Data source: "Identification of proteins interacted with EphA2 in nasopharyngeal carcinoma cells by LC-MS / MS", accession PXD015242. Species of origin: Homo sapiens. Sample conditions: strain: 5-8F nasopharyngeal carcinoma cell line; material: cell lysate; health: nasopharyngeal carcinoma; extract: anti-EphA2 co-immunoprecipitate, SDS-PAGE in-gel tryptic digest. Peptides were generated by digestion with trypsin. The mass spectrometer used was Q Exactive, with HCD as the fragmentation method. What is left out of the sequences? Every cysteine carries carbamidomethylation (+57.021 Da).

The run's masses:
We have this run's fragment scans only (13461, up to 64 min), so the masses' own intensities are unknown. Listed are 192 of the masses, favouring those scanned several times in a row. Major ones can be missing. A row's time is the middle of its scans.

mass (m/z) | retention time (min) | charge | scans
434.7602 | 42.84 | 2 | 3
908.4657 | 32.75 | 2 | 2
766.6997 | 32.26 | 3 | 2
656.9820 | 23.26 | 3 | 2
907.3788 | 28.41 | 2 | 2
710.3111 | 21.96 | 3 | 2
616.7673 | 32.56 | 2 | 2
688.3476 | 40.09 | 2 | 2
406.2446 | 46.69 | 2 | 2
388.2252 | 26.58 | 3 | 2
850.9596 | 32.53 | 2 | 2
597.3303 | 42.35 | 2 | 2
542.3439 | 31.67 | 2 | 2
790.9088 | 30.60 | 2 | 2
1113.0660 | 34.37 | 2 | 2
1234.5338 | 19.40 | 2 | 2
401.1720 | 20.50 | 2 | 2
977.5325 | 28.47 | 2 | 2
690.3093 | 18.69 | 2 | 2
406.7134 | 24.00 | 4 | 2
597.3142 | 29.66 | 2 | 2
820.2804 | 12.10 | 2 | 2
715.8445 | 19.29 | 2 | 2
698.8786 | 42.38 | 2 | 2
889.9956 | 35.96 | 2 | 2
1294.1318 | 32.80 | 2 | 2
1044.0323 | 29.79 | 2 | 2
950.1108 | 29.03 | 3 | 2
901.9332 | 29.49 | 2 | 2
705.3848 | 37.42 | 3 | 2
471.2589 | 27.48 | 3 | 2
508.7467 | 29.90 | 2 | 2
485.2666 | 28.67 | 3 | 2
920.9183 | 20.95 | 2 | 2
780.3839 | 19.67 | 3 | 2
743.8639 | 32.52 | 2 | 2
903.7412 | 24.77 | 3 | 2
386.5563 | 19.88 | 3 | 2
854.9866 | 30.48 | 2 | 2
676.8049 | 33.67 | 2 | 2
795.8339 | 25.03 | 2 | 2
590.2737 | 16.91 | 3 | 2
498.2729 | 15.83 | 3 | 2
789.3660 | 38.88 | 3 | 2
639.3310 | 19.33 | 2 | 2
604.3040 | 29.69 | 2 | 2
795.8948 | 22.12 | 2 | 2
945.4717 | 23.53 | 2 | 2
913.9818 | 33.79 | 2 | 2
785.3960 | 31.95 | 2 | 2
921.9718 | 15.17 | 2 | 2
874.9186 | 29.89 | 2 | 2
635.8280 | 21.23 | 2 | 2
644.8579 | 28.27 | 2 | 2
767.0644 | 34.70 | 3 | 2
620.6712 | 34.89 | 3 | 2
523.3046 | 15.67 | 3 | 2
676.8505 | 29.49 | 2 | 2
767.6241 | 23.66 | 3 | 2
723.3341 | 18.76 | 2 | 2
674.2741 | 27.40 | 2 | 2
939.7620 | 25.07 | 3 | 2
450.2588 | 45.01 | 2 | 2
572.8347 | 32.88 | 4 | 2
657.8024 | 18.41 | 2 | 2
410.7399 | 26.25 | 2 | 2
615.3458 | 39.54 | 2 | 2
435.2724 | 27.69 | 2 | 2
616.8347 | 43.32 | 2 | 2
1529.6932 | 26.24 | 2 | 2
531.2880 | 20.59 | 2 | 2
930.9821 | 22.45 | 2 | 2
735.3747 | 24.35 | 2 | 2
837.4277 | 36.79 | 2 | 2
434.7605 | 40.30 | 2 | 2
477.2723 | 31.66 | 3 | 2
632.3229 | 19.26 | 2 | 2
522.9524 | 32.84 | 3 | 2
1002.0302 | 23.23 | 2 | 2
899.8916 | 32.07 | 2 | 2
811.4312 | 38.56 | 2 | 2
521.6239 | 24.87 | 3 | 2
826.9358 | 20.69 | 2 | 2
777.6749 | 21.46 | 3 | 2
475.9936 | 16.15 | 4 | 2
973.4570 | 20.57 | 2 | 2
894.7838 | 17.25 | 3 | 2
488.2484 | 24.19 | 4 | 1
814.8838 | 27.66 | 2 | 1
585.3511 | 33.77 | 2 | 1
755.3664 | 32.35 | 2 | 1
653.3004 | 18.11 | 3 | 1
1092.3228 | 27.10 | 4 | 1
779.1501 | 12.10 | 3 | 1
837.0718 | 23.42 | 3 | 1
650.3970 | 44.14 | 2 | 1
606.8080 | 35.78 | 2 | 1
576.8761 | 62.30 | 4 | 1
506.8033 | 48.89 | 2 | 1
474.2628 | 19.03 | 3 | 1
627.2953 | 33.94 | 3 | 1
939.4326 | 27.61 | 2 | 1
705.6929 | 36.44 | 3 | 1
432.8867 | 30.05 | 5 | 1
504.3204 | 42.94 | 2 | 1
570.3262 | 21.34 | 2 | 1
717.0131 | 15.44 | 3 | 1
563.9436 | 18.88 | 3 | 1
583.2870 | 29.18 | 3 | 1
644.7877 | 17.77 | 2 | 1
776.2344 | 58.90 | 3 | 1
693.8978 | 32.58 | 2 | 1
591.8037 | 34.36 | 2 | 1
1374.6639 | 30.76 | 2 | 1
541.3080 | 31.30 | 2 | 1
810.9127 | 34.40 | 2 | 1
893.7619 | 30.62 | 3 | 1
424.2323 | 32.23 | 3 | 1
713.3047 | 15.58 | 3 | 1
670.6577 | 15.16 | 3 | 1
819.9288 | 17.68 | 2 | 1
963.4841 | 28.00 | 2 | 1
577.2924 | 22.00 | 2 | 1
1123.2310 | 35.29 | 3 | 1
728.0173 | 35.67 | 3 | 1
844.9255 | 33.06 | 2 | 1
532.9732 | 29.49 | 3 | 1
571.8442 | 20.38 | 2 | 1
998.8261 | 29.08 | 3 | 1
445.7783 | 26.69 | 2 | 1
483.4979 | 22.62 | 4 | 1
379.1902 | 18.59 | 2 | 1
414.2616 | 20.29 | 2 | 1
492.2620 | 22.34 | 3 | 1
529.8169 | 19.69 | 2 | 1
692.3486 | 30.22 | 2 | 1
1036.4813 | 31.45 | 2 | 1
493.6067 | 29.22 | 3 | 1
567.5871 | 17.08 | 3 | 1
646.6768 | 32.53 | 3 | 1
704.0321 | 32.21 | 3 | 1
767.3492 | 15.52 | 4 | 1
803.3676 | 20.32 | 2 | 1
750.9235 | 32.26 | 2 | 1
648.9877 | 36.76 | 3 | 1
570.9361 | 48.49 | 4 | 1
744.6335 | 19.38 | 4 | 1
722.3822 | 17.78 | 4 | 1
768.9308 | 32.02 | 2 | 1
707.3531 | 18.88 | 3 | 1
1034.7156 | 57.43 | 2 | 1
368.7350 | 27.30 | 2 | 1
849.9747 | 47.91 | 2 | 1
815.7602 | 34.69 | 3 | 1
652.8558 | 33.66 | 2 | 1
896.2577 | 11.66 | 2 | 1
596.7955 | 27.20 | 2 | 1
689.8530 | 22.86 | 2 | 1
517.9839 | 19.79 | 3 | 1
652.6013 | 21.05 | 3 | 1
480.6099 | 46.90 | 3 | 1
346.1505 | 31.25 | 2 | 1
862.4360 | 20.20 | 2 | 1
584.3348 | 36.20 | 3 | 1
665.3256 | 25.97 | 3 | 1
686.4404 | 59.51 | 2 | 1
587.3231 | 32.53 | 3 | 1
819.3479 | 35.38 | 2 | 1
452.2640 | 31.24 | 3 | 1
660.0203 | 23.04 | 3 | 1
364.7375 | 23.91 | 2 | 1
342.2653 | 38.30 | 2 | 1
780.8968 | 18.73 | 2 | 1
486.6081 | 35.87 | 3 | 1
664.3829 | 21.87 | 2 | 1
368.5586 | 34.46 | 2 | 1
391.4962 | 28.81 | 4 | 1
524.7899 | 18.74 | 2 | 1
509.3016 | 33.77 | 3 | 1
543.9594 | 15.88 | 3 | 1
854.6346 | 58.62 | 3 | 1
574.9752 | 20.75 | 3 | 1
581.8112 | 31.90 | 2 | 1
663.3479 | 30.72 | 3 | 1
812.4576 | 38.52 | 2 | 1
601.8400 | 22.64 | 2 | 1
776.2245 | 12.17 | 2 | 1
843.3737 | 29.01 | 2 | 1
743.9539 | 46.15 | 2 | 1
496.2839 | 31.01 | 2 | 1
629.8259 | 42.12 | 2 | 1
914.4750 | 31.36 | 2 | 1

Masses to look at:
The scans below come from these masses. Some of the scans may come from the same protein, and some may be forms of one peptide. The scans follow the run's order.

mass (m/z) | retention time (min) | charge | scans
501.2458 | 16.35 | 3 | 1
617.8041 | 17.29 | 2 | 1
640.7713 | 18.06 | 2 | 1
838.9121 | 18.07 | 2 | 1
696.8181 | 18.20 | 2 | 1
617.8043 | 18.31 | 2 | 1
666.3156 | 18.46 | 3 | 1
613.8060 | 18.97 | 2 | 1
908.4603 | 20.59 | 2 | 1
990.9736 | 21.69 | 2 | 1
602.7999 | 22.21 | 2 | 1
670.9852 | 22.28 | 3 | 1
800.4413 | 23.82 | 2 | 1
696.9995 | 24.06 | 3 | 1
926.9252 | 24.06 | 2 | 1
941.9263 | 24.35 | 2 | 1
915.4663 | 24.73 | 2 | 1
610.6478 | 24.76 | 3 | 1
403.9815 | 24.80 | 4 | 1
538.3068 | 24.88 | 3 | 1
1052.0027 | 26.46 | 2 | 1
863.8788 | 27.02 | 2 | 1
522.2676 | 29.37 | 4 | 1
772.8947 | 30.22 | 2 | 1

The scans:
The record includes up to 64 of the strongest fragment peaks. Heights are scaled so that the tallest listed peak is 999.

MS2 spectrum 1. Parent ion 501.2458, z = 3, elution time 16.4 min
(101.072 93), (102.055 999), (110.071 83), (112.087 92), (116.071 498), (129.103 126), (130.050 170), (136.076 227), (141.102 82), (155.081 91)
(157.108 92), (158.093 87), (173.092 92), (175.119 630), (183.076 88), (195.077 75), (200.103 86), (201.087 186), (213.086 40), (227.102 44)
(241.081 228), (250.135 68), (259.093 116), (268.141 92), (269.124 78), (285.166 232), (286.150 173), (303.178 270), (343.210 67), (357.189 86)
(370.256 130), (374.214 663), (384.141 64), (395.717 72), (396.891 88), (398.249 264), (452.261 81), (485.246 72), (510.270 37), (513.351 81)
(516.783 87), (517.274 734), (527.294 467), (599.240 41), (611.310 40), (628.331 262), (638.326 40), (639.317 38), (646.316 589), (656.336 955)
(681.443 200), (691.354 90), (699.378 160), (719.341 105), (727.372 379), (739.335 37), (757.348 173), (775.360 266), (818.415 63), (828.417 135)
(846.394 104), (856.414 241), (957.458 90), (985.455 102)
Top candidate: RQLEEAEEE[Methyl]AQR
Confidence in the match: 85%
Other possibilities: something else (15%)
Assigned peaks:
mz,ion
175.119,y1
303.178,y2
374.214,y3
517.274,y4
646.316,y5
775.360,y6
846.394,y7
285.166,b2
398.249,b3
527.294,b4
656.336,b5
727.372,b6
856.414,b7
985.455,b8
157.108,y1-H2O
158.093,y1-NH3
286.150,y2-NH3
357.189,y3-NH3
250.135,y4-H2O(2+)
757.348,y6-H2O
268.141,b2-NH3
510.270,b4-NH3
638.326,b5-H2O
370.256,a3
699.378,a6
828.417,a7
957.458,a8
173.092,internal EA-CO
183.076,internal EA-H2O
200.103,internal AQ
201.087,internal EA
241.081,internal EE-H2O
259.093,internal EE
101.072,Imm-Q
102.055,Imm-E
112.087,Imm-R-NH3

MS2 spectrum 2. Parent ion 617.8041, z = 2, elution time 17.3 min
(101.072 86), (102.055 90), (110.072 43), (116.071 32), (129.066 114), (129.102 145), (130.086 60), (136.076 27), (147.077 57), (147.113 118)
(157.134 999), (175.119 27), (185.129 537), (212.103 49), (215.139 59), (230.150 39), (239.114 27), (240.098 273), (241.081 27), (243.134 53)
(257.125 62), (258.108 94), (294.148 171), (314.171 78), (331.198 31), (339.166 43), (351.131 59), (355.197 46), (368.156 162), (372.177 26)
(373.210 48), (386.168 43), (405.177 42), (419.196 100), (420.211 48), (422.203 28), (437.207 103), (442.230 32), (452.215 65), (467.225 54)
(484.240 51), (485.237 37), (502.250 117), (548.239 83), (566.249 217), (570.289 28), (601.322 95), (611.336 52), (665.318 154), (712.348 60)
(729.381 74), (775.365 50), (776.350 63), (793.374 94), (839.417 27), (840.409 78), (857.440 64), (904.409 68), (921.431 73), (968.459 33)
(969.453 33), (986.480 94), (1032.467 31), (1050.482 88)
Top candidate: ALEQQVEE[Methyl]M[Oxidation]K
Confidence in the match: 90%
Assigned peaks:
mz,ion
147.113,y1
294.148,y2
437.207,y3
566.249,y4
665.318,y5
793.374,y6
921.431,y7
1050.482,y8
185.129,b2
314.171,b3
442.230,b4
570.289,b5
129.102,y1-H2O
130.086,y1-NH3
230.150,y2-CH4SO
373.210,y3-CH4SO
419.196,y3-H2O
502.250,y4-CH4SO
548.239,y4-H2O
601.322,y5-CH4SO
729.381,y6-CH4SO
775.365,y6-H2O
776.350,y6-NH3
857.440,y7-CH4SO
904.409,y7-NH3
452.215,y7-H2O(2+)
986.480,y8-CH4SO
1032.467,y8-H2O
157.134,a2
215.139,internal LE-CO
240.098,internal EQ-H2O
243.134,internal LE
257.125,internal QQ
258.108,internal EQ
368.156,internal EQQ-H2O
372.177,internal VEE[Methyl]
386.168,internal EQQ
485.237,internal EQQV
101.072,Imm-Q
102.055,Imm-E

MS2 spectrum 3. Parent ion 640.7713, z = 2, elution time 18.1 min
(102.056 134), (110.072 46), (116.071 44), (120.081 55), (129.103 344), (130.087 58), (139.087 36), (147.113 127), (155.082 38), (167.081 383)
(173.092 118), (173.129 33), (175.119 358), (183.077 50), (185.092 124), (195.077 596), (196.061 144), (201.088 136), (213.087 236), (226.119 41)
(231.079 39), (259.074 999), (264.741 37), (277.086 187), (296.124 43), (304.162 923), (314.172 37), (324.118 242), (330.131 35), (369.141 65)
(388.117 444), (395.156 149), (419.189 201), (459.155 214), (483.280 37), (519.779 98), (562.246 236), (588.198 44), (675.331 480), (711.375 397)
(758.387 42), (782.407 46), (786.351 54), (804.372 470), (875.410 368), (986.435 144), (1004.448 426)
Top candidate: EM[Oxidation]EAELE[Methyl]DER
Confidence in the match: 90%
Assigned peaks:
mz,ion
175.119,y1
304.162,y2
419.189,y3
562.246,y4
675.331,y5
804.372,y6
875.410,y7
1004.448,y8
277.086,b2
986.435,y8-H2O
213.087,b2-CH4SO
259.074,b2-H2O
388.117,b3-H2O
459.155,b4-H2O
588.198,b5-H2O
102.056,a1
173.092,internal EA-CO
183.077,internal EA-H2O
201.088,internal EA
314.172,internal AEL
330.131,internal EAE

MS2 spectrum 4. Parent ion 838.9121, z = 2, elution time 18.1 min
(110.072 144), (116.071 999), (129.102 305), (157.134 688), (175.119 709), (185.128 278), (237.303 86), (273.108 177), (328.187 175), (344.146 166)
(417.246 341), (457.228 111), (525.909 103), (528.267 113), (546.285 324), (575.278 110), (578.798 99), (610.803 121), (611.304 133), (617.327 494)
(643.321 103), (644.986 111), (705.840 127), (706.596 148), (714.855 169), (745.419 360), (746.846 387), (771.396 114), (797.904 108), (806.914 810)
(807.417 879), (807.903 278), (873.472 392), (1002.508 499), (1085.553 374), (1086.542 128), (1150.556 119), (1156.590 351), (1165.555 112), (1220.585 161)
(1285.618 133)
Top candidate: ALE[Methyl]EAM[Oxidation]EQKAELER
Confidence in the match: 90%
Assigned peaks:
mz,ion
175.119,y1
417.246,y3
546.285,y4
617.327,y5
745.419,y6
873.472,y7
1002.508,y8
575.278,y9(2+)
1220.585,y10
610.803,y10(2+)
746.846,y12(2+)
185.128,b2
328.187,b3
457.228,b4
528.267,b5
1085.553,y9-CH4SO
1156.590,y10-CH4SO
578.798,y10-CH4SO(2+)
714.855,y12-CH4SO(2+)
611.304,b6-CH4SO
157.134,a2
806.914,precursor-CH4SO(2+)
273.108,internal E[Methyl]E
344.146,internal E[Methyl]EA
807.417,precursor-CH4SO(2+) 13C

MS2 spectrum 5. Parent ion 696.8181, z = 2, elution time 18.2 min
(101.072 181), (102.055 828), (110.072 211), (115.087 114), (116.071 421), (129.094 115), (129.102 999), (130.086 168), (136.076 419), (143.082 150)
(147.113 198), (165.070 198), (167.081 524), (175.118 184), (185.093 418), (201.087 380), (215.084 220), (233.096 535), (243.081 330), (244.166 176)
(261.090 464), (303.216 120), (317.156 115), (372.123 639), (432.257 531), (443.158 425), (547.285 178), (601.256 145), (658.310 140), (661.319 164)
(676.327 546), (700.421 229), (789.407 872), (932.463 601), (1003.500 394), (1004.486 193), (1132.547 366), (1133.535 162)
Top candidate: EMEAE[Methyl]LEDERK
Confidence in the match: 90%
Assigned peaks:
mz,ion
147.113,y1
303.216,y2
432.257,y3
547.285,y4
676.327,y5
789.407,y6
932.463,y7
1003.500,y8
1132.547,y9
261.090,b2
129.102,y1-H2O
130.086,y1-NH3
658.310,y5-H2O
243.081,b2-H2O
372.123,b3-H2O
443.158,b4-H2O
102.055,a1
233.096,a2
201.087,internal EA

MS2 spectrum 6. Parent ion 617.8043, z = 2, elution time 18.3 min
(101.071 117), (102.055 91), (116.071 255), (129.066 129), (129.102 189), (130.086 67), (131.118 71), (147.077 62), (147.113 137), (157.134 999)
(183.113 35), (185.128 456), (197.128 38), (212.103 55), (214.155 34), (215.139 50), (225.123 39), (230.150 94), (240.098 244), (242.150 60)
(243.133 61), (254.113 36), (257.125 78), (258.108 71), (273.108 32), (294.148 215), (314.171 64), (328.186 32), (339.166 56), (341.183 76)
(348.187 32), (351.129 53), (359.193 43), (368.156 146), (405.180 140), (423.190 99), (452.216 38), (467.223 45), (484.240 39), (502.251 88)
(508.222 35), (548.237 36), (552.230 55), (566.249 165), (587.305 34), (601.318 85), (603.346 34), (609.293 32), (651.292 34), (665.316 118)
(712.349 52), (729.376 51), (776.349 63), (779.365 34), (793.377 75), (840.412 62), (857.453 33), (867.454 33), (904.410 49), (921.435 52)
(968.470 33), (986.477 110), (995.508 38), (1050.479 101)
Same precursor as scan 2. A modification may sit on another residue here, which would move the fragments between the two sites. Shared peaks include scan 2's b3, y1, y2, y4, y5, y6, y7 and y8.
Top candidate: ALEQQVE[Methyl]EM[Oxidation]K
Confidence in the match: 90%
Assigned peaks:
mz,ion
147.113,y1
294.148,y2
423.190,y3
566.249,y4
665.316,y5
793.377,y6
921.435,y7
1050.479,y8
185.128,b2
314.171,b3
129.102,y1-H2O
130.086,y1-NH3
230.150,y2-CH4SO
359.193,y3-CH4SO
405.180,y3-H2O
502.251,y4-CH4SO
548.237,y4-H2O
601.318,y5-CH4SO
729.376,y6-CH4SO
776.349,y6-NH3
904.410,y7-NH3
452.216,y7-H2O(2+)
986.477,y8-CH4SO
157.134,a2
609.293,precursor-NH3(2+)
215.139,internal LE-CO
225.123,internal LE-H2O
240.098,internal EQ-H2O
243.133,internal LE
257.125,internal QQ
258.108,internal EQ
273.108,internal E[Methyl]E
101.071,Imm-Q
102.055,Imm-E

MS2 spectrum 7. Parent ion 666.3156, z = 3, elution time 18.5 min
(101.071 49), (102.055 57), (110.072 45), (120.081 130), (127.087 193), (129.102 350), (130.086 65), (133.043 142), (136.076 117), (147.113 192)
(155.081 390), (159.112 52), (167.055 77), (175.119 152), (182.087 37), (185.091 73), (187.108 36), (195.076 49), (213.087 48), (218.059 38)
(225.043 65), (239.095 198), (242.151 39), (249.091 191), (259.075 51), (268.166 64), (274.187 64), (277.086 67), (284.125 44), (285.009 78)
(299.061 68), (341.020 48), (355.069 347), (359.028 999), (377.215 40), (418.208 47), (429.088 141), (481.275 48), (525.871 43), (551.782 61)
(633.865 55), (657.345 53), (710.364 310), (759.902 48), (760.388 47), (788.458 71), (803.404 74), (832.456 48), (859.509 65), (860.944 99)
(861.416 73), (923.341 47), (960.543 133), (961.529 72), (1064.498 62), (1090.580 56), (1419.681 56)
Top candidate: M[Oxidation]EDSVGCLETAEEVKRK
Confidence in the match: 99%
Assigned peaks:
mz,ion
147.113,y1
788.458,y6
859.509,y7
960.543,y8
710.364,y12(2+)
759.902,y13(2+)
803.404,y14(2+)
860.944,y15(2+)
277.086,b2
129.102,y1-H2O
130.086,y1-NH3
213.087,b2-CH4SO
259.075,b2-H2O
249.091,a2
102.055,Imm-E
133.043,Imm-C(cam)

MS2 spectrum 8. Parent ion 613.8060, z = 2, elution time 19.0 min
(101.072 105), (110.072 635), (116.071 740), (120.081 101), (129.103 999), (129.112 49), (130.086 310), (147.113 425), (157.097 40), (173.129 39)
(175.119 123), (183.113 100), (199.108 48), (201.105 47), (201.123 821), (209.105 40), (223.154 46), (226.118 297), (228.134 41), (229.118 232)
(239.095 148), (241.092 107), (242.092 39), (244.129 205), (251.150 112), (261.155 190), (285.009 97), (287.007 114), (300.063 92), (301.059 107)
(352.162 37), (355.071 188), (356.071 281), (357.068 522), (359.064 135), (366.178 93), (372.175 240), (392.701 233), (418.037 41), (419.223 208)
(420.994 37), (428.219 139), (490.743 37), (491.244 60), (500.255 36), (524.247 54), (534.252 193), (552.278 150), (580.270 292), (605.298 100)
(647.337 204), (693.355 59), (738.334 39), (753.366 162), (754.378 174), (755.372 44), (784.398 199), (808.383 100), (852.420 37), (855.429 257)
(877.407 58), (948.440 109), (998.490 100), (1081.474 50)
Top candidate: DLE[Methyl]AHIDSANK
Confidence in the match: 90%
Assigned peaks:
mz,ion
147.113,y1
261.155,y2
419.223,y4
534.252,y5
647.337,y6
784.398,y7
392.701,y7(2+)
855.429,y8
428.219,y8(2+)
998.490,y9
229.118,b2
372.175,b3
580.270,b5
693.355,b6
808.383,b7
129.103,y1-H2O
130.086,y1-NH3
244.129,y2-NH3
490.743,y9-H2O(2+)
877.407,b8-H2O
948.440,b9-H2O
201.123,a2
552.278,a5
223.154,internal HI-CO
251.150,internal HI
352.162,internal E[Methyl]AH
366.178,internal HID
110.072,Imm-H

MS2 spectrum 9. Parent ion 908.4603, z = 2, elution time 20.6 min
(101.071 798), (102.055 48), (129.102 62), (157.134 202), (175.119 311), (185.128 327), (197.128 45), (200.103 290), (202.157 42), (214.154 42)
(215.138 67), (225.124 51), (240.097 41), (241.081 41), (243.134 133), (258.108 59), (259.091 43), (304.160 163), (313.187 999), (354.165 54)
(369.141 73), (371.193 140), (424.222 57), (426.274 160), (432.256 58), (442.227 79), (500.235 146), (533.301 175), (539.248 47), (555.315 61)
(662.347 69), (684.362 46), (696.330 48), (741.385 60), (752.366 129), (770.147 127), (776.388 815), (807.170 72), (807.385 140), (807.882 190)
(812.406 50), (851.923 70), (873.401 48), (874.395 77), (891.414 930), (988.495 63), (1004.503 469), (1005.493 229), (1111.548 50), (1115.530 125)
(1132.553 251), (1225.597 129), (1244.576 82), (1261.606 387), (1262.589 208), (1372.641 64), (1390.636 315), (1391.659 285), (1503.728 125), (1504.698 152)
Top candidate: IAQLEEQLDNETKER
Confidence in the match: 99%
Assigned peaks:
mz,ion
175.119,y1
304.160,y2
432.256,y3
533.301,y4
662.347,y5
776.388,y6
891.414,y7
1004.503,y8
1132.553,y9
1261.606,y10
1390.636,y11
1503.728,y12
752.366,y12(2+)
851.923,y14(2+)
185.128,b2
313.187,b3
426.274,b4
555.315,b5
684.362,b6
812.406,b7
873.401,y7-H2O
874.395,y7-NH3
1115.530,y9-NH3
1244.576,y10-NH3
1372.641,y11-H2O
807.385,y13-H2O(2+)
807.882,y13-NH3(2+)
157.134,a2
200.103,internal AQ
215.138,internal LE-CO
225.124,internal LE-H2O
240.097,internal EQ-H2O
241.081,internal EE-H2O
243.134,internal LE
258.108,internal EQ
259.091,internal EE
371.193,internal QLE
442.227,internal AQLE
500.235,internal QLEE
101.071,Imm-Q
102.055,Imm-E

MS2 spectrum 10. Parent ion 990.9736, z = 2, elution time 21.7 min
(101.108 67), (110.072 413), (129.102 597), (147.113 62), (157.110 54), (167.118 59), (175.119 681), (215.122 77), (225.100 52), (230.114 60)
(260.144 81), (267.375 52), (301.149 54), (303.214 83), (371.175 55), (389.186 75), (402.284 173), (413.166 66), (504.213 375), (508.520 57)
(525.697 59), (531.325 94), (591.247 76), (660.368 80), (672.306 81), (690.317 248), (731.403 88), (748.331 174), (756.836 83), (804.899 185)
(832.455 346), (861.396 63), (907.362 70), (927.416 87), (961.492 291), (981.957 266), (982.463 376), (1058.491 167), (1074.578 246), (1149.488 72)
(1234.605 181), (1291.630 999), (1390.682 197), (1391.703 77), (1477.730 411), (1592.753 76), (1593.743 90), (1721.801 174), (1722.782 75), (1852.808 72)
Top candidate: KMEDSVGCLETAEEVKR
Confidence in the match: 99%
Assigned peaks:
mz,ion
175.119,y1
303.214,y2
402.284,y3
531.325,y4
660.368,y5
731.403,y6
832.455,y7
961.492,y8
1074.578,y9
1234.605,y10
1291.630,y11
1390.682,y12
1477.730,y13
1592.753,y14
1721.801,y15
861.396,y15(2+)
260.144,b2
389.186,b3
504.213,b4
591.247,b5
690.317,b6
907.362,b8
1149.488,b10
157.110,y1-H2O
371.175,b3-H2O
672.306,b6-H2O
101.108,a1
981.957,precursor-H2O(2+)
982.463,precursor-NH3(2+)
1593.743,y14 13C

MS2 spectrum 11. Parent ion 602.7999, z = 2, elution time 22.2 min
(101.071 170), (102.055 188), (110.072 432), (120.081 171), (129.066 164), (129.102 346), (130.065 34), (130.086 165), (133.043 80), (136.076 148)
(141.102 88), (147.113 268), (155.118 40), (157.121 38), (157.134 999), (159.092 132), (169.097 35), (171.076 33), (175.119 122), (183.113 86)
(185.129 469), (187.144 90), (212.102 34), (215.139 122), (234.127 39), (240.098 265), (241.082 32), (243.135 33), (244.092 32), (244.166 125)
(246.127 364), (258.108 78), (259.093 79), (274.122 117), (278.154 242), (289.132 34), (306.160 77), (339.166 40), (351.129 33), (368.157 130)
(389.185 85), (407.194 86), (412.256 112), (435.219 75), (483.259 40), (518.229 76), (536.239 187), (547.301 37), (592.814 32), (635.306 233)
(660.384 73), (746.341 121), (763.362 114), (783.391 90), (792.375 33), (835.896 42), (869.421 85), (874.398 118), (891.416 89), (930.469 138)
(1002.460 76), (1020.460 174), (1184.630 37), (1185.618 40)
Relative to scan 2, the neutral mass is about 30.01 Da lighter. Recurring here: scan 2's b2 and y1. Moved by the same mass: scan 2's y3 to 407.194, y4 to 536.239, y5 to 635.306, y6 to 763.362, y7 to 891.416.
Top candidate: ALEQQVEEMK
Confidence in the match: 99%
Assigned peaks:
mz,ion
147.113,y1
278.154,y2
407.194,y3
536.239,y4
635.306,y5
763.362,y6
891.416,y7
1020.460,y8
185.129,b2
129.102,y1-H2O
130.086,y1-NH3
389.185,y3-H2O
518.229,y4-H2O
746.341,y6-NH3
874.398,y7-NH3
1002.460,y8-H2O
157.134,a2
215.139,internal LE-CO
240.098,internal EQ-H2O
241.082,internal EE-H2O
243.135,internal LE
258.108,internal EQ
259.093,internal EE
101.071,Imm-Q
102.055,Imm-E

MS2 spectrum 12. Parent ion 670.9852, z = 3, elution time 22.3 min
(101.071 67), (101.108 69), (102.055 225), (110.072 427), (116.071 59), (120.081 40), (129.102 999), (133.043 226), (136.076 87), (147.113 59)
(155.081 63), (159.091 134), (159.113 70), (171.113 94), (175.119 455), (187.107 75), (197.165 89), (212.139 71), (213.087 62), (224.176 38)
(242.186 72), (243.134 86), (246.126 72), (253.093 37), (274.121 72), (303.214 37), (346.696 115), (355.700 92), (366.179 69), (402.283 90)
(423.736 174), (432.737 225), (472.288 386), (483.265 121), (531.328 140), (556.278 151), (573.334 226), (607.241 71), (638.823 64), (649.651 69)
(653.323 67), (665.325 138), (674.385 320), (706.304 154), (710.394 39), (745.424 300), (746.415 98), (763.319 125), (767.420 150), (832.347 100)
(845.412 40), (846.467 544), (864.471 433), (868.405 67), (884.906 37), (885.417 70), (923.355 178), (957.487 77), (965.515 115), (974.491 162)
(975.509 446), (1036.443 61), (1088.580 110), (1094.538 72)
Compared with scan 10, the neutral mass is about 30.00 Da heavier. Recurring here: scan 10's y1, y2, y3 and y4.
Top candidate: KM[Oxidation]EDSVGCLETAE[Methyl]EVKR
Confidence in the match: 85%
Other possibilities: something else (15%)
Assigned peaks:
mz,ion
175.119,y1
303.214,y2
402.283,y3
531.328,y4
674.385,y5
745.424,y6
846.467,y7
423.736,y7(2+)
975.509,y8
1088.580,y9
653.323,y11(2+)
868.405,y15(2+)
607.241,b5
706.304,b6
763.319,b7
923.355,b8
1036.443,b9
957.487,y8-H2O
212.139,b2-CH4SO
101.108,a1
649.651,precursor-CH4SO(3+)
665.325,precursor-NH3(3+)
102.055,Imm-E
133.043,Imm-C(cam)

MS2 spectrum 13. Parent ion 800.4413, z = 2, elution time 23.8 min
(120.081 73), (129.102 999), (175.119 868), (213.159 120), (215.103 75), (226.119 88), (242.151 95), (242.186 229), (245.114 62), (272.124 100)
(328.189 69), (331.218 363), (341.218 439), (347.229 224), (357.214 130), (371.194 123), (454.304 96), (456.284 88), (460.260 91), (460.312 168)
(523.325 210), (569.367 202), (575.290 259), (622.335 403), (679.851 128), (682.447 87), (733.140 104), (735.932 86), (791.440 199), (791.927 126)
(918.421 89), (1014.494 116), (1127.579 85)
Top candidate: LKDVLLQ[Deamidated]VDDERR
Confidence in the match: 95%
Assigned peaks:
mz,ion
175.119,y1
331.218,y2
460.260,y3
575.290,y4
918.421,y7
622.335,y10(2+)
679.851,y11(2+)
242.186,b2
357.214,b3
456.284,b4
569.367,b5
682.447,b6
1014.494,y8-NH3
1127.579,y9-NH3
791.440,precursor-H2O(2+)
791.927,precursor-NH3(2+)
213.159,internal VL
215.103,internal DV
328.189,internal DVL

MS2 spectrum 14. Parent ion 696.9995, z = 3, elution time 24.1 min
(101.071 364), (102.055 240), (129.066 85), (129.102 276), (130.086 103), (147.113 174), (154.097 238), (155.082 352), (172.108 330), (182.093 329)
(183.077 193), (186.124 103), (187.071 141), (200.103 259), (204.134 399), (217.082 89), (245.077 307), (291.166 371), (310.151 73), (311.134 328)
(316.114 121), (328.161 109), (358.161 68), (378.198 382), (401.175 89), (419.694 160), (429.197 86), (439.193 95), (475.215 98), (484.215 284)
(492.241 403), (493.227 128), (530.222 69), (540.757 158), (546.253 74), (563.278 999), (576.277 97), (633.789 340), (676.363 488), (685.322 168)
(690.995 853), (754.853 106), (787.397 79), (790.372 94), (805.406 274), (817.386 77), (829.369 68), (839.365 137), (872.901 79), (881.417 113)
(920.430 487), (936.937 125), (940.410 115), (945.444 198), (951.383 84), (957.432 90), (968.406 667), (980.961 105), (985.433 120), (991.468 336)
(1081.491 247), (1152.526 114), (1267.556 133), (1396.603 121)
Top candidate: QAQQERDELADEIANSSGK
Confidence in the match: 99%
Assigned peaks:
mz,ion
147.113,y1
204.134,y2
291.166,y3
378.198,y4
492.241,y5
563.278,y6
676.363,y7
805.406,y8
920.430,y9
991.468,y10
817.386,y15(2+)
881.417,y16(2+)
945.444,y17(2+)
980.961,y18(2+)
200.103,b2
328.161,b3
985.433,b8
129.102,y1-H2O
130.086,y1-NH3
186.124,y2-H2O
475.215,y5-NH3
546.253,y6-NH3
787.397,y8-H2O
872.901,y16-NH3(2+)
936.937,y17-NH3(2+)
182.093,b2-H2O
183.077,b2-NH3
310.151,b3-H2O
311.134,b3-NH3
439.193,b4-NH3
839.365,b7-NH3
419.694,b7-H2O(2+)
968.406,b8-NH3
484.215,b8-H2O(2+)
1081.491,b9-NH3
540.757,b9-H2O(2+)
1152.526,b10-NH3
576.277,b10-H2O(2+)
1267.556,b11-NH3
633.789,b11-H2O(2+)
1396.603,b12-NH3
754.853,b13-H2O(2+)
790.372,b14-H2O(2+)
101.071,a1
172.108,a2
957.432,a8
690.995,precursor-H2O(3+)
187.071,internal AD
217.082,internal DE-CO
245.077,internal DE
316.114,internal ADE
358.161,internal DEL
401.175,internal ERD
429.197,internal DELA
530.222,internal ERDE
102.055,Imm-E

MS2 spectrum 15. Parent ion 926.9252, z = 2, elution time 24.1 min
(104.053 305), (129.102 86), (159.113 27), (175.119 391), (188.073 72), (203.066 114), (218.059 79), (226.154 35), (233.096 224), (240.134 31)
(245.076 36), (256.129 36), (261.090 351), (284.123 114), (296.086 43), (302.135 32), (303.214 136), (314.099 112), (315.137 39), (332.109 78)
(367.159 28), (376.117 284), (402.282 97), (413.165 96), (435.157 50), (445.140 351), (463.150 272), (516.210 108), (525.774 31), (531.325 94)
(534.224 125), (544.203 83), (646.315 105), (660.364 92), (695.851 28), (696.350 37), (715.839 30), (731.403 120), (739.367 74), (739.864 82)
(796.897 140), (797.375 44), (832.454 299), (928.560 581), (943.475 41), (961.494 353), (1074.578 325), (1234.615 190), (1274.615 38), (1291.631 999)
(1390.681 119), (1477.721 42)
Relative to scan 10, the neutral mass is about 128.10 Da lighter. Recurring here: that scan's y5, y6, y7, y8, y9, y10, y11 and y13. Moved by the same mass: that scan's b3 to 261.090 (b2 here), b4 to 376.117 (b3 here), b5 to 463.150 (b4 here).
Top candidate: MEDSVGCLETAEEVKR
Confidence in the match: 99%
Assigned peaks:
mz,ion
175.119,y1
303.214,y2
402.282,y3
531.325,y4
660.364,y5
731.403,y6
832.454,y7
961.494,y8
1074.578,y9
1234.615,y10
1291.631,y11
646.315,y11(2+)
695.851,y12(2+)
1477.721,y13
739.367,y13(2+)
261.090,b2
376.117,b3
463.150,b4
943.475,y8-H2O
1274.615,y11-NH3
445.140,b4-H2O
544.203,b5-H2O
233.096,a2
435.157,a4
203.066,internal DS
218.059,internal GC
245.076,internal ED
284.123,internal DSV-H2O
302.135,internal DSV
314.099,internal EDS-H2O
332.109,internal EDS
104.053,Imm-M
696.350,y12(2+) 13C
739.864,y13(2+) 13C

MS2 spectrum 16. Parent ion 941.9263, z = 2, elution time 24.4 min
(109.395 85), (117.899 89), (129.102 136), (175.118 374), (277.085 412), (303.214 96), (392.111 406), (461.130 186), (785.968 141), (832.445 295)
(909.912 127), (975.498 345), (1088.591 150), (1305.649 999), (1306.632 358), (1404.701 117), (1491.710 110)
Compared with scan 12, this peptide measures about 128.10 Da lighter. The peaks in common include that scan's y1, y2, y8 and y9.
Top candidate: M[Oxidation]EDSVGCLE[Methyl]TAEEVKR
Confidence in the match: 85%
Other possibilities: something else (15%)
Assigned peaks:
mz,ion
175.118,y1
303.214,y2
832.445,y7
975.498,y8
1088.591,y9
1305.649,y11
1404.701,y12
277.085,b2
392.111,b3
461.130,b4-H2O

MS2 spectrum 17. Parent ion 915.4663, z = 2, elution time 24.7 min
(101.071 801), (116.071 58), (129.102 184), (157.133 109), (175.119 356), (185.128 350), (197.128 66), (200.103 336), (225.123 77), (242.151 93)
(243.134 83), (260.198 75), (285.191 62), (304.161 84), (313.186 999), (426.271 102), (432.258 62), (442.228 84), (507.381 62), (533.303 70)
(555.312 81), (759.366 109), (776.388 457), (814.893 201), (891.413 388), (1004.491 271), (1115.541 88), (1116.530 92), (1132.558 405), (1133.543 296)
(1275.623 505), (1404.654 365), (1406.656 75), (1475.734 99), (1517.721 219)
Relative to scan 9, the neutral mass is about 14.01 Da heavier. Shared peaks include scan 9's y1, y2, y3, y4, y6, y7, y8 and y9. Moved by the same mass, divided by the ion's charge: scan 9's y10 to 1275.623, y11 to 1404.654, y12(2+) to 759.366.
Top candidate: IAQLEE[Methyl]QLDNETKER
Confidence in the match: 90%
Assigned peaks:
mz,ion
175.119,y1
304.161,y2
432.258,y3
533.303,y4
776.388,y6
891.413,y7
1004.491,y8
1132.558,y9
1275.623,y10
1404.654,y11
759.366,y12(2+)
185.128,b2
313.186,b3
426.271,b4
555.312,b5
1115.541,y9-NH3
814.893,y13-NH3(2+)
157.133,a2
285.191,a3
200.103,internal AQ
225.123,internal LE-H2O
242.151,internal QL
243.134,internal LE
442.228,internal AQLE
101.071,Imm-Q

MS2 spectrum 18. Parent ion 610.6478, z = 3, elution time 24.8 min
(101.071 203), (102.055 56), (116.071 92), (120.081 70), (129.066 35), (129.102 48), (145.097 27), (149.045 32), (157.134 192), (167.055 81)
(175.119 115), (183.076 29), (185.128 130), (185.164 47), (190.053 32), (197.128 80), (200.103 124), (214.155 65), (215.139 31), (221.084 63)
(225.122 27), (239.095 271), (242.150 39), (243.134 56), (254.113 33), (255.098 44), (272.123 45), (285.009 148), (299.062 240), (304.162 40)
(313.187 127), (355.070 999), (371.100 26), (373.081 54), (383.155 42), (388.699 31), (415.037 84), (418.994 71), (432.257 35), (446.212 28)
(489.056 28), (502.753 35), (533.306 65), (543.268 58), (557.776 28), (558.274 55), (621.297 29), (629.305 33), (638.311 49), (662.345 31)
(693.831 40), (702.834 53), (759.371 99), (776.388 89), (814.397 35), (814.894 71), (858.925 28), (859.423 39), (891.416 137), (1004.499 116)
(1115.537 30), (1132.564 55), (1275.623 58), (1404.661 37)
The same neutral mass as scan 17, at another charge and at about the same time. The peaks in common include scan 17's y4, y6, y7, y8, y9, y10, y11 and y12(2+).
Top candidate: IAQLEE[Methyl]QLDNETKER
Confidence in the match: 90%
Assigned peaks:
mz,ion
175.119,y1
304.162,y2
432.257,y3
533.306,y4
662.345,y5
776.388,y6
388.699,y6(2+)
891.416,y7
446.212,y7(2+)
1004.499,y8
502.753,y8(2+)
1132.564,y9
1275.623,y10
638.311,y10(2+)
1404.661,y11
702.834,y11(2+)
759.371,y12(2+)
858.925,y14(2+)
185.128,b2
313.187,b3
1115.537,y9-NH3
557.776,y9-H2O(2+)
558.274,y9-NH3(2+)
629.305,y10-H2O(2+)
693.831,y11-H2O(2+)
814.397,y13-H2O(2+)
814.894,y13-NH3(2+)
157.134,a2
101.071,Imm-Q
102.055,Imm-E
859.423,y14(2+) 13C

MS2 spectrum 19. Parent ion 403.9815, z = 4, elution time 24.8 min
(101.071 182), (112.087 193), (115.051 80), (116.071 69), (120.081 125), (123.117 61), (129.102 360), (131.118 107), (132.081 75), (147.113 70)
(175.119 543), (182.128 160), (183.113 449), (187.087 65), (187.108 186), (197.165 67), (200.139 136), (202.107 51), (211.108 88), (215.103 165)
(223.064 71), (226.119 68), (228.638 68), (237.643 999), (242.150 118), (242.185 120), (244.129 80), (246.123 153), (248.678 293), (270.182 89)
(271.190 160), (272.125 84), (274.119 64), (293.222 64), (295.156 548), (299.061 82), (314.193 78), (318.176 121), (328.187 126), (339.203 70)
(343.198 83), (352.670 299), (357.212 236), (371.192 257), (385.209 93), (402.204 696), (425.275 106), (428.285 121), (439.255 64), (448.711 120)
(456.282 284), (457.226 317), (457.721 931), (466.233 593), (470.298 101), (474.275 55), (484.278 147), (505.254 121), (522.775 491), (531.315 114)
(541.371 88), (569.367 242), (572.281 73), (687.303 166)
Against scan 13, this peptide measures about 13.03 Da heavier. The peaks in common include scan 13's b2, b3, b4, b5 and y1.
Top candidate: LKDVLLQVDDE[Methyl]RR
Confidence in the match: 80%
Other possibilities: LKDVLLQVDDER[Methyl]R (5%)
Assigned peaks under the best match:
mz,ion
175.119,y1
474.275,y3
237.643,y3(2+)
295.156,y4(2+)
352.670,y5(2+)
402.204,y6(2+)
466.233,y7(2+)
522.775,y8(2+)
242.185,b2
357.212,b3
456.282,b4
569.367,b5
314.193,y2-NH3
228.638,y3-H2O(2+)
572.281,y4-NH3
687.303,y5-NH3
457.226,y7-H2O(2+)
457.721,y7-NH3(2+)
339.203,b3-H2O
439.255,b4-NH3
428.285,a4
541.371,a5
187.108,internal DV-CO
215.103,internal DV
242.150,internal LQ
244.129,internal KD
328.187,internal DVL
343.198,internal KDV
101.071,Imm-Q
112.087,Imm-R-NH3

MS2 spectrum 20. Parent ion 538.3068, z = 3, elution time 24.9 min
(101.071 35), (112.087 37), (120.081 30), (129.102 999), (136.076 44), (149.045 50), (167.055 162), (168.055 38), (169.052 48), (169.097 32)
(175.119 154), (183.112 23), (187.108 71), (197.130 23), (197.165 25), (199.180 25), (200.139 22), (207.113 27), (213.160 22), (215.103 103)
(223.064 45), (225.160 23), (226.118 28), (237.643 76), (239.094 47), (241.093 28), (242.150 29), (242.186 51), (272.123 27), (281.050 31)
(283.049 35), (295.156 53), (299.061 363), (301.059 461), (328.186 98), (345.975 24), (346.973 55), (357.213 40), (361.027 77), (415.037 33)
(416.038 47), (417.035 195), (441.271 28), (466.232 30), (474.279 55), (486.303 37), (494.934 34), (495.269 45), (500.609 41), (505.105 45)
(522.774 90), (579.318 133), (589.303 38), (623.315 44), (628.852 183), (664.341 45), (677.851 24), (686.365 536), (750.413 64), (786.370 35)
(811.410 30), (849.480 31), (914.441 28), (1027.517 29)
Relative to scan 13, this peptide measures about 13.03 Da heavier. The peaks in common include that scan's b2, b3 and y1. Shifted by that mass, divided by the ion's charge: that scan's y10(2+) to 628.852, y11(2+) to 686.365.
Top candidate: LKDVLLQVDDE[Methyl]RR
Confidence in the match: 75%
Other possibilities: LKDVLLQVDDER[Methyl]R (15%)
Assigned peaks under the best match:
mz,ion
175.119,y1
474.279,y3
237.643,y3(2+)
589.303,y4
295.156,y4(2+)
466.232,y7(2+)
522.774,y8(2+)
579.318,y9(2+)
628.852,y10(2+)
686.365,y11(2+)
750.413,y12(2+)
500.609,y12(3+)
242.186,b2
357.213,b3
786.370,y6-NH3
914.441,y7-NH3
1027.517,y8-NH3
677.851,y11-NH3(2+)
225.160,b2-NH3
328.186,internal DVL
441.271,internal DVLL
101.071,Imm-Q
112.087,Imm-R-NH3

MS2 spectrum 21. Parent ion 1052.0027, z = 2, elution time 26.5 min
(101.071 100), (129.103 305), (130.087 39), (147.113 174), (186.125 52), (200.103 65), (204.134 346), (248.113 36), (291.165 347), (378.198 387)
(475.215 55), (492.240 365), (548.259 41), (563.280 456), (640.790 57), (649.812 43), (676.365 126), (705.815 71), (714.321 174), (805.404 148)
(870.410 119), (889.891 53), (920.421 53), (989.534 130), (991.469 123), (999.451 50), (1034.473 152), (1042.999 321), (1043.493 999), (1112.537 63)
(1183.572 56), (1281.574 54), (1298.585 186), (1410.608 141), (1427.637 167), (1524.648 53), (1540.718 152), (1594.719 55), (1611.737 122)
Relative to scan 14, this peptide measures about 14.01 Da heavier. The peaks in common include scan 14's y3, y4, y5, y6, y7, y8, y9 and y10. Shifted by that mass: scan 14's b8 to 999.451.
Top candidate: QAQQE[Methyl]RDELADEIANSSGK
Confidence in the match: 50%
Other possibilities: QAQQERD[Methyl]ELADEIANSSGK (15%); QAQQER[Methyl]DELADEIANSSGK (10%); QAQQERDE[Methyl]LADEIANSSGK (10%); something else (15%)
Assigned peaks under the best match:
mz,ion
147.113,y1
204.134,y2
291.165,y3
378.198,y4
492.240,y5
563.280,y6
676.365,y7
805.404,y8
920.421,y9
991.469,y10
200.103,b2
870.410,b7
999.451,b8
1112.537,b9
1183.572,b10
1298.585,b11
649.812,b11(2+)
1427.637,b12
714.321,b12(2+)
1540.718,b13
1611.737,b14
129.103,y1-H2O
130.087,y1-NH3
186.125,y2-H2O
475.215,y5-NH3
548.259,b9-NH3(2+)
1281.574,b11-NH3
640.790,b11-H2O(2+)
1410.608,b12-NH3
705.815,b12-NH3(2+)
1594.719,b14-NH3
101.071,a1
1042.999,precursor-H2O(2+)
1043.493,precursor-NH3(2+)

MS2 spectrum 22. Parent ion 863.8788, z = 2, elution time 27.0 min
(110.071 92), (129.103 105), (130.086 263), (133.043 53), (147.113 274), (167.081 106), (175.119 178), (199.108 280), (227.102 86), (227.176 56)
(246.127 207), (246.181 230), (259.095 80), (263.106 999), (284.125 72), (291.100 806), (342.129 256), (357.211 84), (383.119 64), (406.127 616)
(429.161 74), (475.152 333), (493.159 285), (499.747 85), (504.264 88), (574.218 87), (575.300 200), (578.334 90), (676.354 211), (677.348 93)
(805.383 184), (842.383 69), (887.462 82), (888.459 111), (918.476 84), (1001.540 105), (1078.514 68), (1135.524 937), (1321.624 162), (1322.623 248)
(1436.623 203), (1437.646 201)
Top candidate: M[Oxidation]E[Methyl]DSVGCLETAEEVK
Confidence in the match: 90%
Assigned peaks:
mz,ion
147.113,y1
246.181,y2
504.264,y4
575.300,y5
676.354,y6
805.383,y7
918.476,y8
1078.514,y9
1135.524,y10
1321.624,y12
291.100,b2
406.127,b3
493.159,b4
129.103,y1-H2O
130.086,y1-NH3
357.211,y3-H2O
227.102,b2-CH4SO
342.129,b3-CH4SO
429.161,b4-CH4SO
475.152,b4-H2O
574.218,b5-H2O
263.106,a2
133.043,Imm-C(cam)
1322.623,y12 13C

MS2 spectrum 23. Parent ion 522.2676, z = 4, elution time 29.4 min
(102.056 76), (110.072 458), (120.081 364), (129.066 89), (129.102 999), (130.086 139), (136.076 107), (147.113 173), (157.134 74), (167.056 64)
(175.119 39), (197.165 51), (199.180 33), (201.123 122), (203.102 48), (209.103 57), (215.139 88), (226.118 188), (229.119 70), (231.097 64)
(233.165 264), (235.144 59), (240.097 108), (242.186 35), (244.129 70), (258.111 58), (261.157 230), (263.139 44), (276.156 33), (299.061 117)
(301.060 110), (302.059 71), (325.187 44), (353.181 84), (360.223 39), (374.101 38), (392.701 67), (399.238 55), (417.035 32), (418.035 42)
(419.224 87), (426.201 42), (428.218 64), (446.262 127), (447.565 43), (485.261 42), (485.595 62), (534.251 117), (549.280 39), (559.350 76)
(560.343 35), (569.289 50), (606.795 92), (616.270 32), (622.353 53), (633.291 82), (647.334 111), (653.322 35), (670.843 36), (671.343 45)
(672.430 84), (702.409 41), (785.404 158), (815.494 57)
Against scan 8, this peptide measures about 859.44 Da heavier. The peaks in common include that scan's y1, y2, y4, y5, y6, y7(2+) and y8(2+).
Top candidate: KLEM[Oxidation]DLKDLEAHIDSANK
Confidence in the match: 99%
Assigned peaks:
mz,ion
147.113,y1
261.157,y2
419.224,y4
534.251,y5
647.334,y6
392.701,y7(2+)
428.218,y8(2+)
549.280,y10(2+)
606.795,y11(2+)
670.843,y12(2+)
447.565,y12(3+)
485.261,y13(3+)
653.322,y17(3+)
242.186,b2
633.291,b5
129.102,y1-H2O
130.086,y1-NH3
244.129,y2-NH3
569.289,b5-CH4SO
616.270,b5-NH3
102.056,Imm-E
110.072,Imm-H
485.595,y13(3+) 13C
671.343,y12(2+) 13C

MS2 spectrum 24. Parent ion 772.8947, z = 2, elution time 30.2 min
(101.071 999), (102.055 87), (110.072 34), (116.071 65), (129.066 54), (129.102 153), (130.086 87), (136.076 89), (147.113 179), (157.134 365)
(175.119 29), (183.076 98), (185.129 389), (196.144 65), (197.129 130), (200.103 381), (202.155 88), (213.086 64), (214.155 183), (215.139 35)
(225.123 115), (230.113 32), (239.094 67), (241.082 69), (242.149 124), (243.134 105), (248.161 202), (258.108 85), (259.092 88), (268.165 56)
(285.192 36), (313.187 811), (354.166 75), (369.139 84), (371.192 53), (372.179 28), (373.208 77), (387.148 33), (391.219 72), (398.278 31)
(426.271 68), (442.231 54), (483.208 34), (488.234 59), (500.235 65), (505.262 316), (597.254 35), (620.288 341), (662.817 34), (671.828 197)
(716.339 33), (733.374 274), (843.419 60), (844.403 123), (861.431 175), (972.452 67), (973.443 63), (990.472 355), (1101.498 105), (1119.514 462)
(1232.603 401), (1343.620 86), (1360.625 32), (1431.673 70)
Compared with scan 17, the neutral mass is about 285.14 Da lighter. Recurring here: scan 17's b2, b3 and b4. Moved by the same mass: that scan's y3 to 147.113 (y1 here), y4 to 248.161 (y2 here), y10 to 990.472 (y8 here), y11 to 1119.514 (y9 here).
Top candidate: IAQLEEQLDNE[Methyl]TK
Confidence in the match: 90%
Assigned peaks:
mz,ion
147.113,y1
248.161,y2
391.219,y3
505.262,y4
620.288,y5
733.374,y6
861.431,y7
990.472,y8
1119.514,y9
1232.603,y10
185.129,b2
313.187,b3
426.271,b4
129.102,y1-H2O
130.086,y1-NH3
373.208,y3-H2O
488.234,y4-NH3
843.419,y7-H2O
844.403,y7-NH3
973.443,y8-NH3
1101.498,y9-H2O
1343.620,y11-NH3
671.828,y11-H2O(2+)
157.134,a2
285.192,a3
398.278,a4
200.103,internal AQ
214.155,internal QL-CO
215.139,internal LE-CO
225.123,internal LE-H2O
230.113,internal EQ-CO
241.082,internal EE-H2O
242.149,internal QL
243.134,internal LE
258.108,internal EQ
259.092,internal EE
354.166,internal LEE-H2O
369.139,internal EEQ-H2O
371.192,internal QLE
372.179,internal LEE
387.148,internal EEQ
442.231,internal AQLE
500.235,internal QLEE
101.071,Imm-Q
102.055,Imm-E

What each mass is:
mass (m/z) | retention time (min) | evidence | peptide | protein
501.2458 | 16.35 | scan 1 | RQLEEAEEE[Methyl]AQR | MYH9
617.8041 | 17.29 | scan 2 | ALEQQVEE[Methyl]M[Oxidation]K | MYH9
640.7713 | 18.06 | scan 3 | EM[Oxidation]EAELE[Methyl]DER | MYH9
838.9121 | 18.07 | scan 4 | ALE[Methyl]EAM[Oxidation]EQKAELER | MYH9
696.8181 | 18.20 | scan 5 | EMEAE[Methyl]LEDERK | MYH9
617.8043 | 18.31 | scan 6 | ALEQQVE[Methyl]EM[Oxidation]K | MYH9
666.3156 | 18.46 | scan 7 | M[Oxidation]EDSVGCLETAEEVKRK | MYH9
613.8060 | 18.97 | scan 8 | DLE[Methyl]AHIDSANK | MYH9
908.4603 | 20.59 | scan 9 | IAQLEEQLDNETKER | MYH9
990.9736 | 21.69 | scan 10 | KMEDSVGCLETAEEVKR | MYH9
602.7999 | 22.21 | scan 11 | ALEQQVEEMK | MYH9
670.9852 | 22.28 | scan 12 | KM[Oxidation]EDSVGCLETAE[Methyl]EVKR | MYH9
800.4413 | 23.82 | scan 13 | LKDVLLQ[Deamidated]VDDERR | MYH9
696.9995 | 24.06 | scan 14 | QAQQERDELADEIANSSGK | MYH9
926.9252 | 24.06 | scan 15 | MEDSVGCLETAEEVKR | MYH9
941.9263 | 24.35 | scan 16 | M[Oxidation]EDSVGCLE[Methyl]TAEEVKR | MYH9
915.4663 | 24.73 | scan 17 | IAQLEE[Methyl]QLDNETKER | MYH9
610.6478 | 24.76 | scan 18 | IAQLEE[Methyl]QLDNETKER | MYH9
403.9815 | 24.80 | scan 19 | LKDVLLQVDDE[Methyl]RR (site uncertain) | MYH9
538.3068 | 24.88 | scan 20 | LKDVLLQVDDE[Methyl]RR (site uncertain) | MYH9
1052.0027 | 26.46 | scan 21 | QAQQE[Methyl]RDELADEIANSSGK (site uncertain) | MYH9
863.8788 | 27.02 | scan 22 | M[Oxidation]E[Methyl]DSVGCLETAEEVK | MYH9
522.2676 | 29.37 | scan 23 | KLEM[Oxidation]DLKDLEAHIDSANK | MYH9
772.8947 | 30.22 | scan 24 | IAQLEEQLDNE[Methyl]TK | MYH9

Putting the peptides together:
- Scans 1, 2, 3, 4, 5, 6, 7, 8, 9, 10, 11, 12, 13, 14, 15, 16, 17, 18, 19, 20, 21, 22, 23 and 24: 15 peptides of Myosin-9 (MYH9, P35579). These scans cover residues 1372-1389, 1484-1497, 1529-1538, 1593-1603, 1614-1631, 1698-1716, 1816-1830, 1844-1856 and 1877-1888 of its 1960 residues.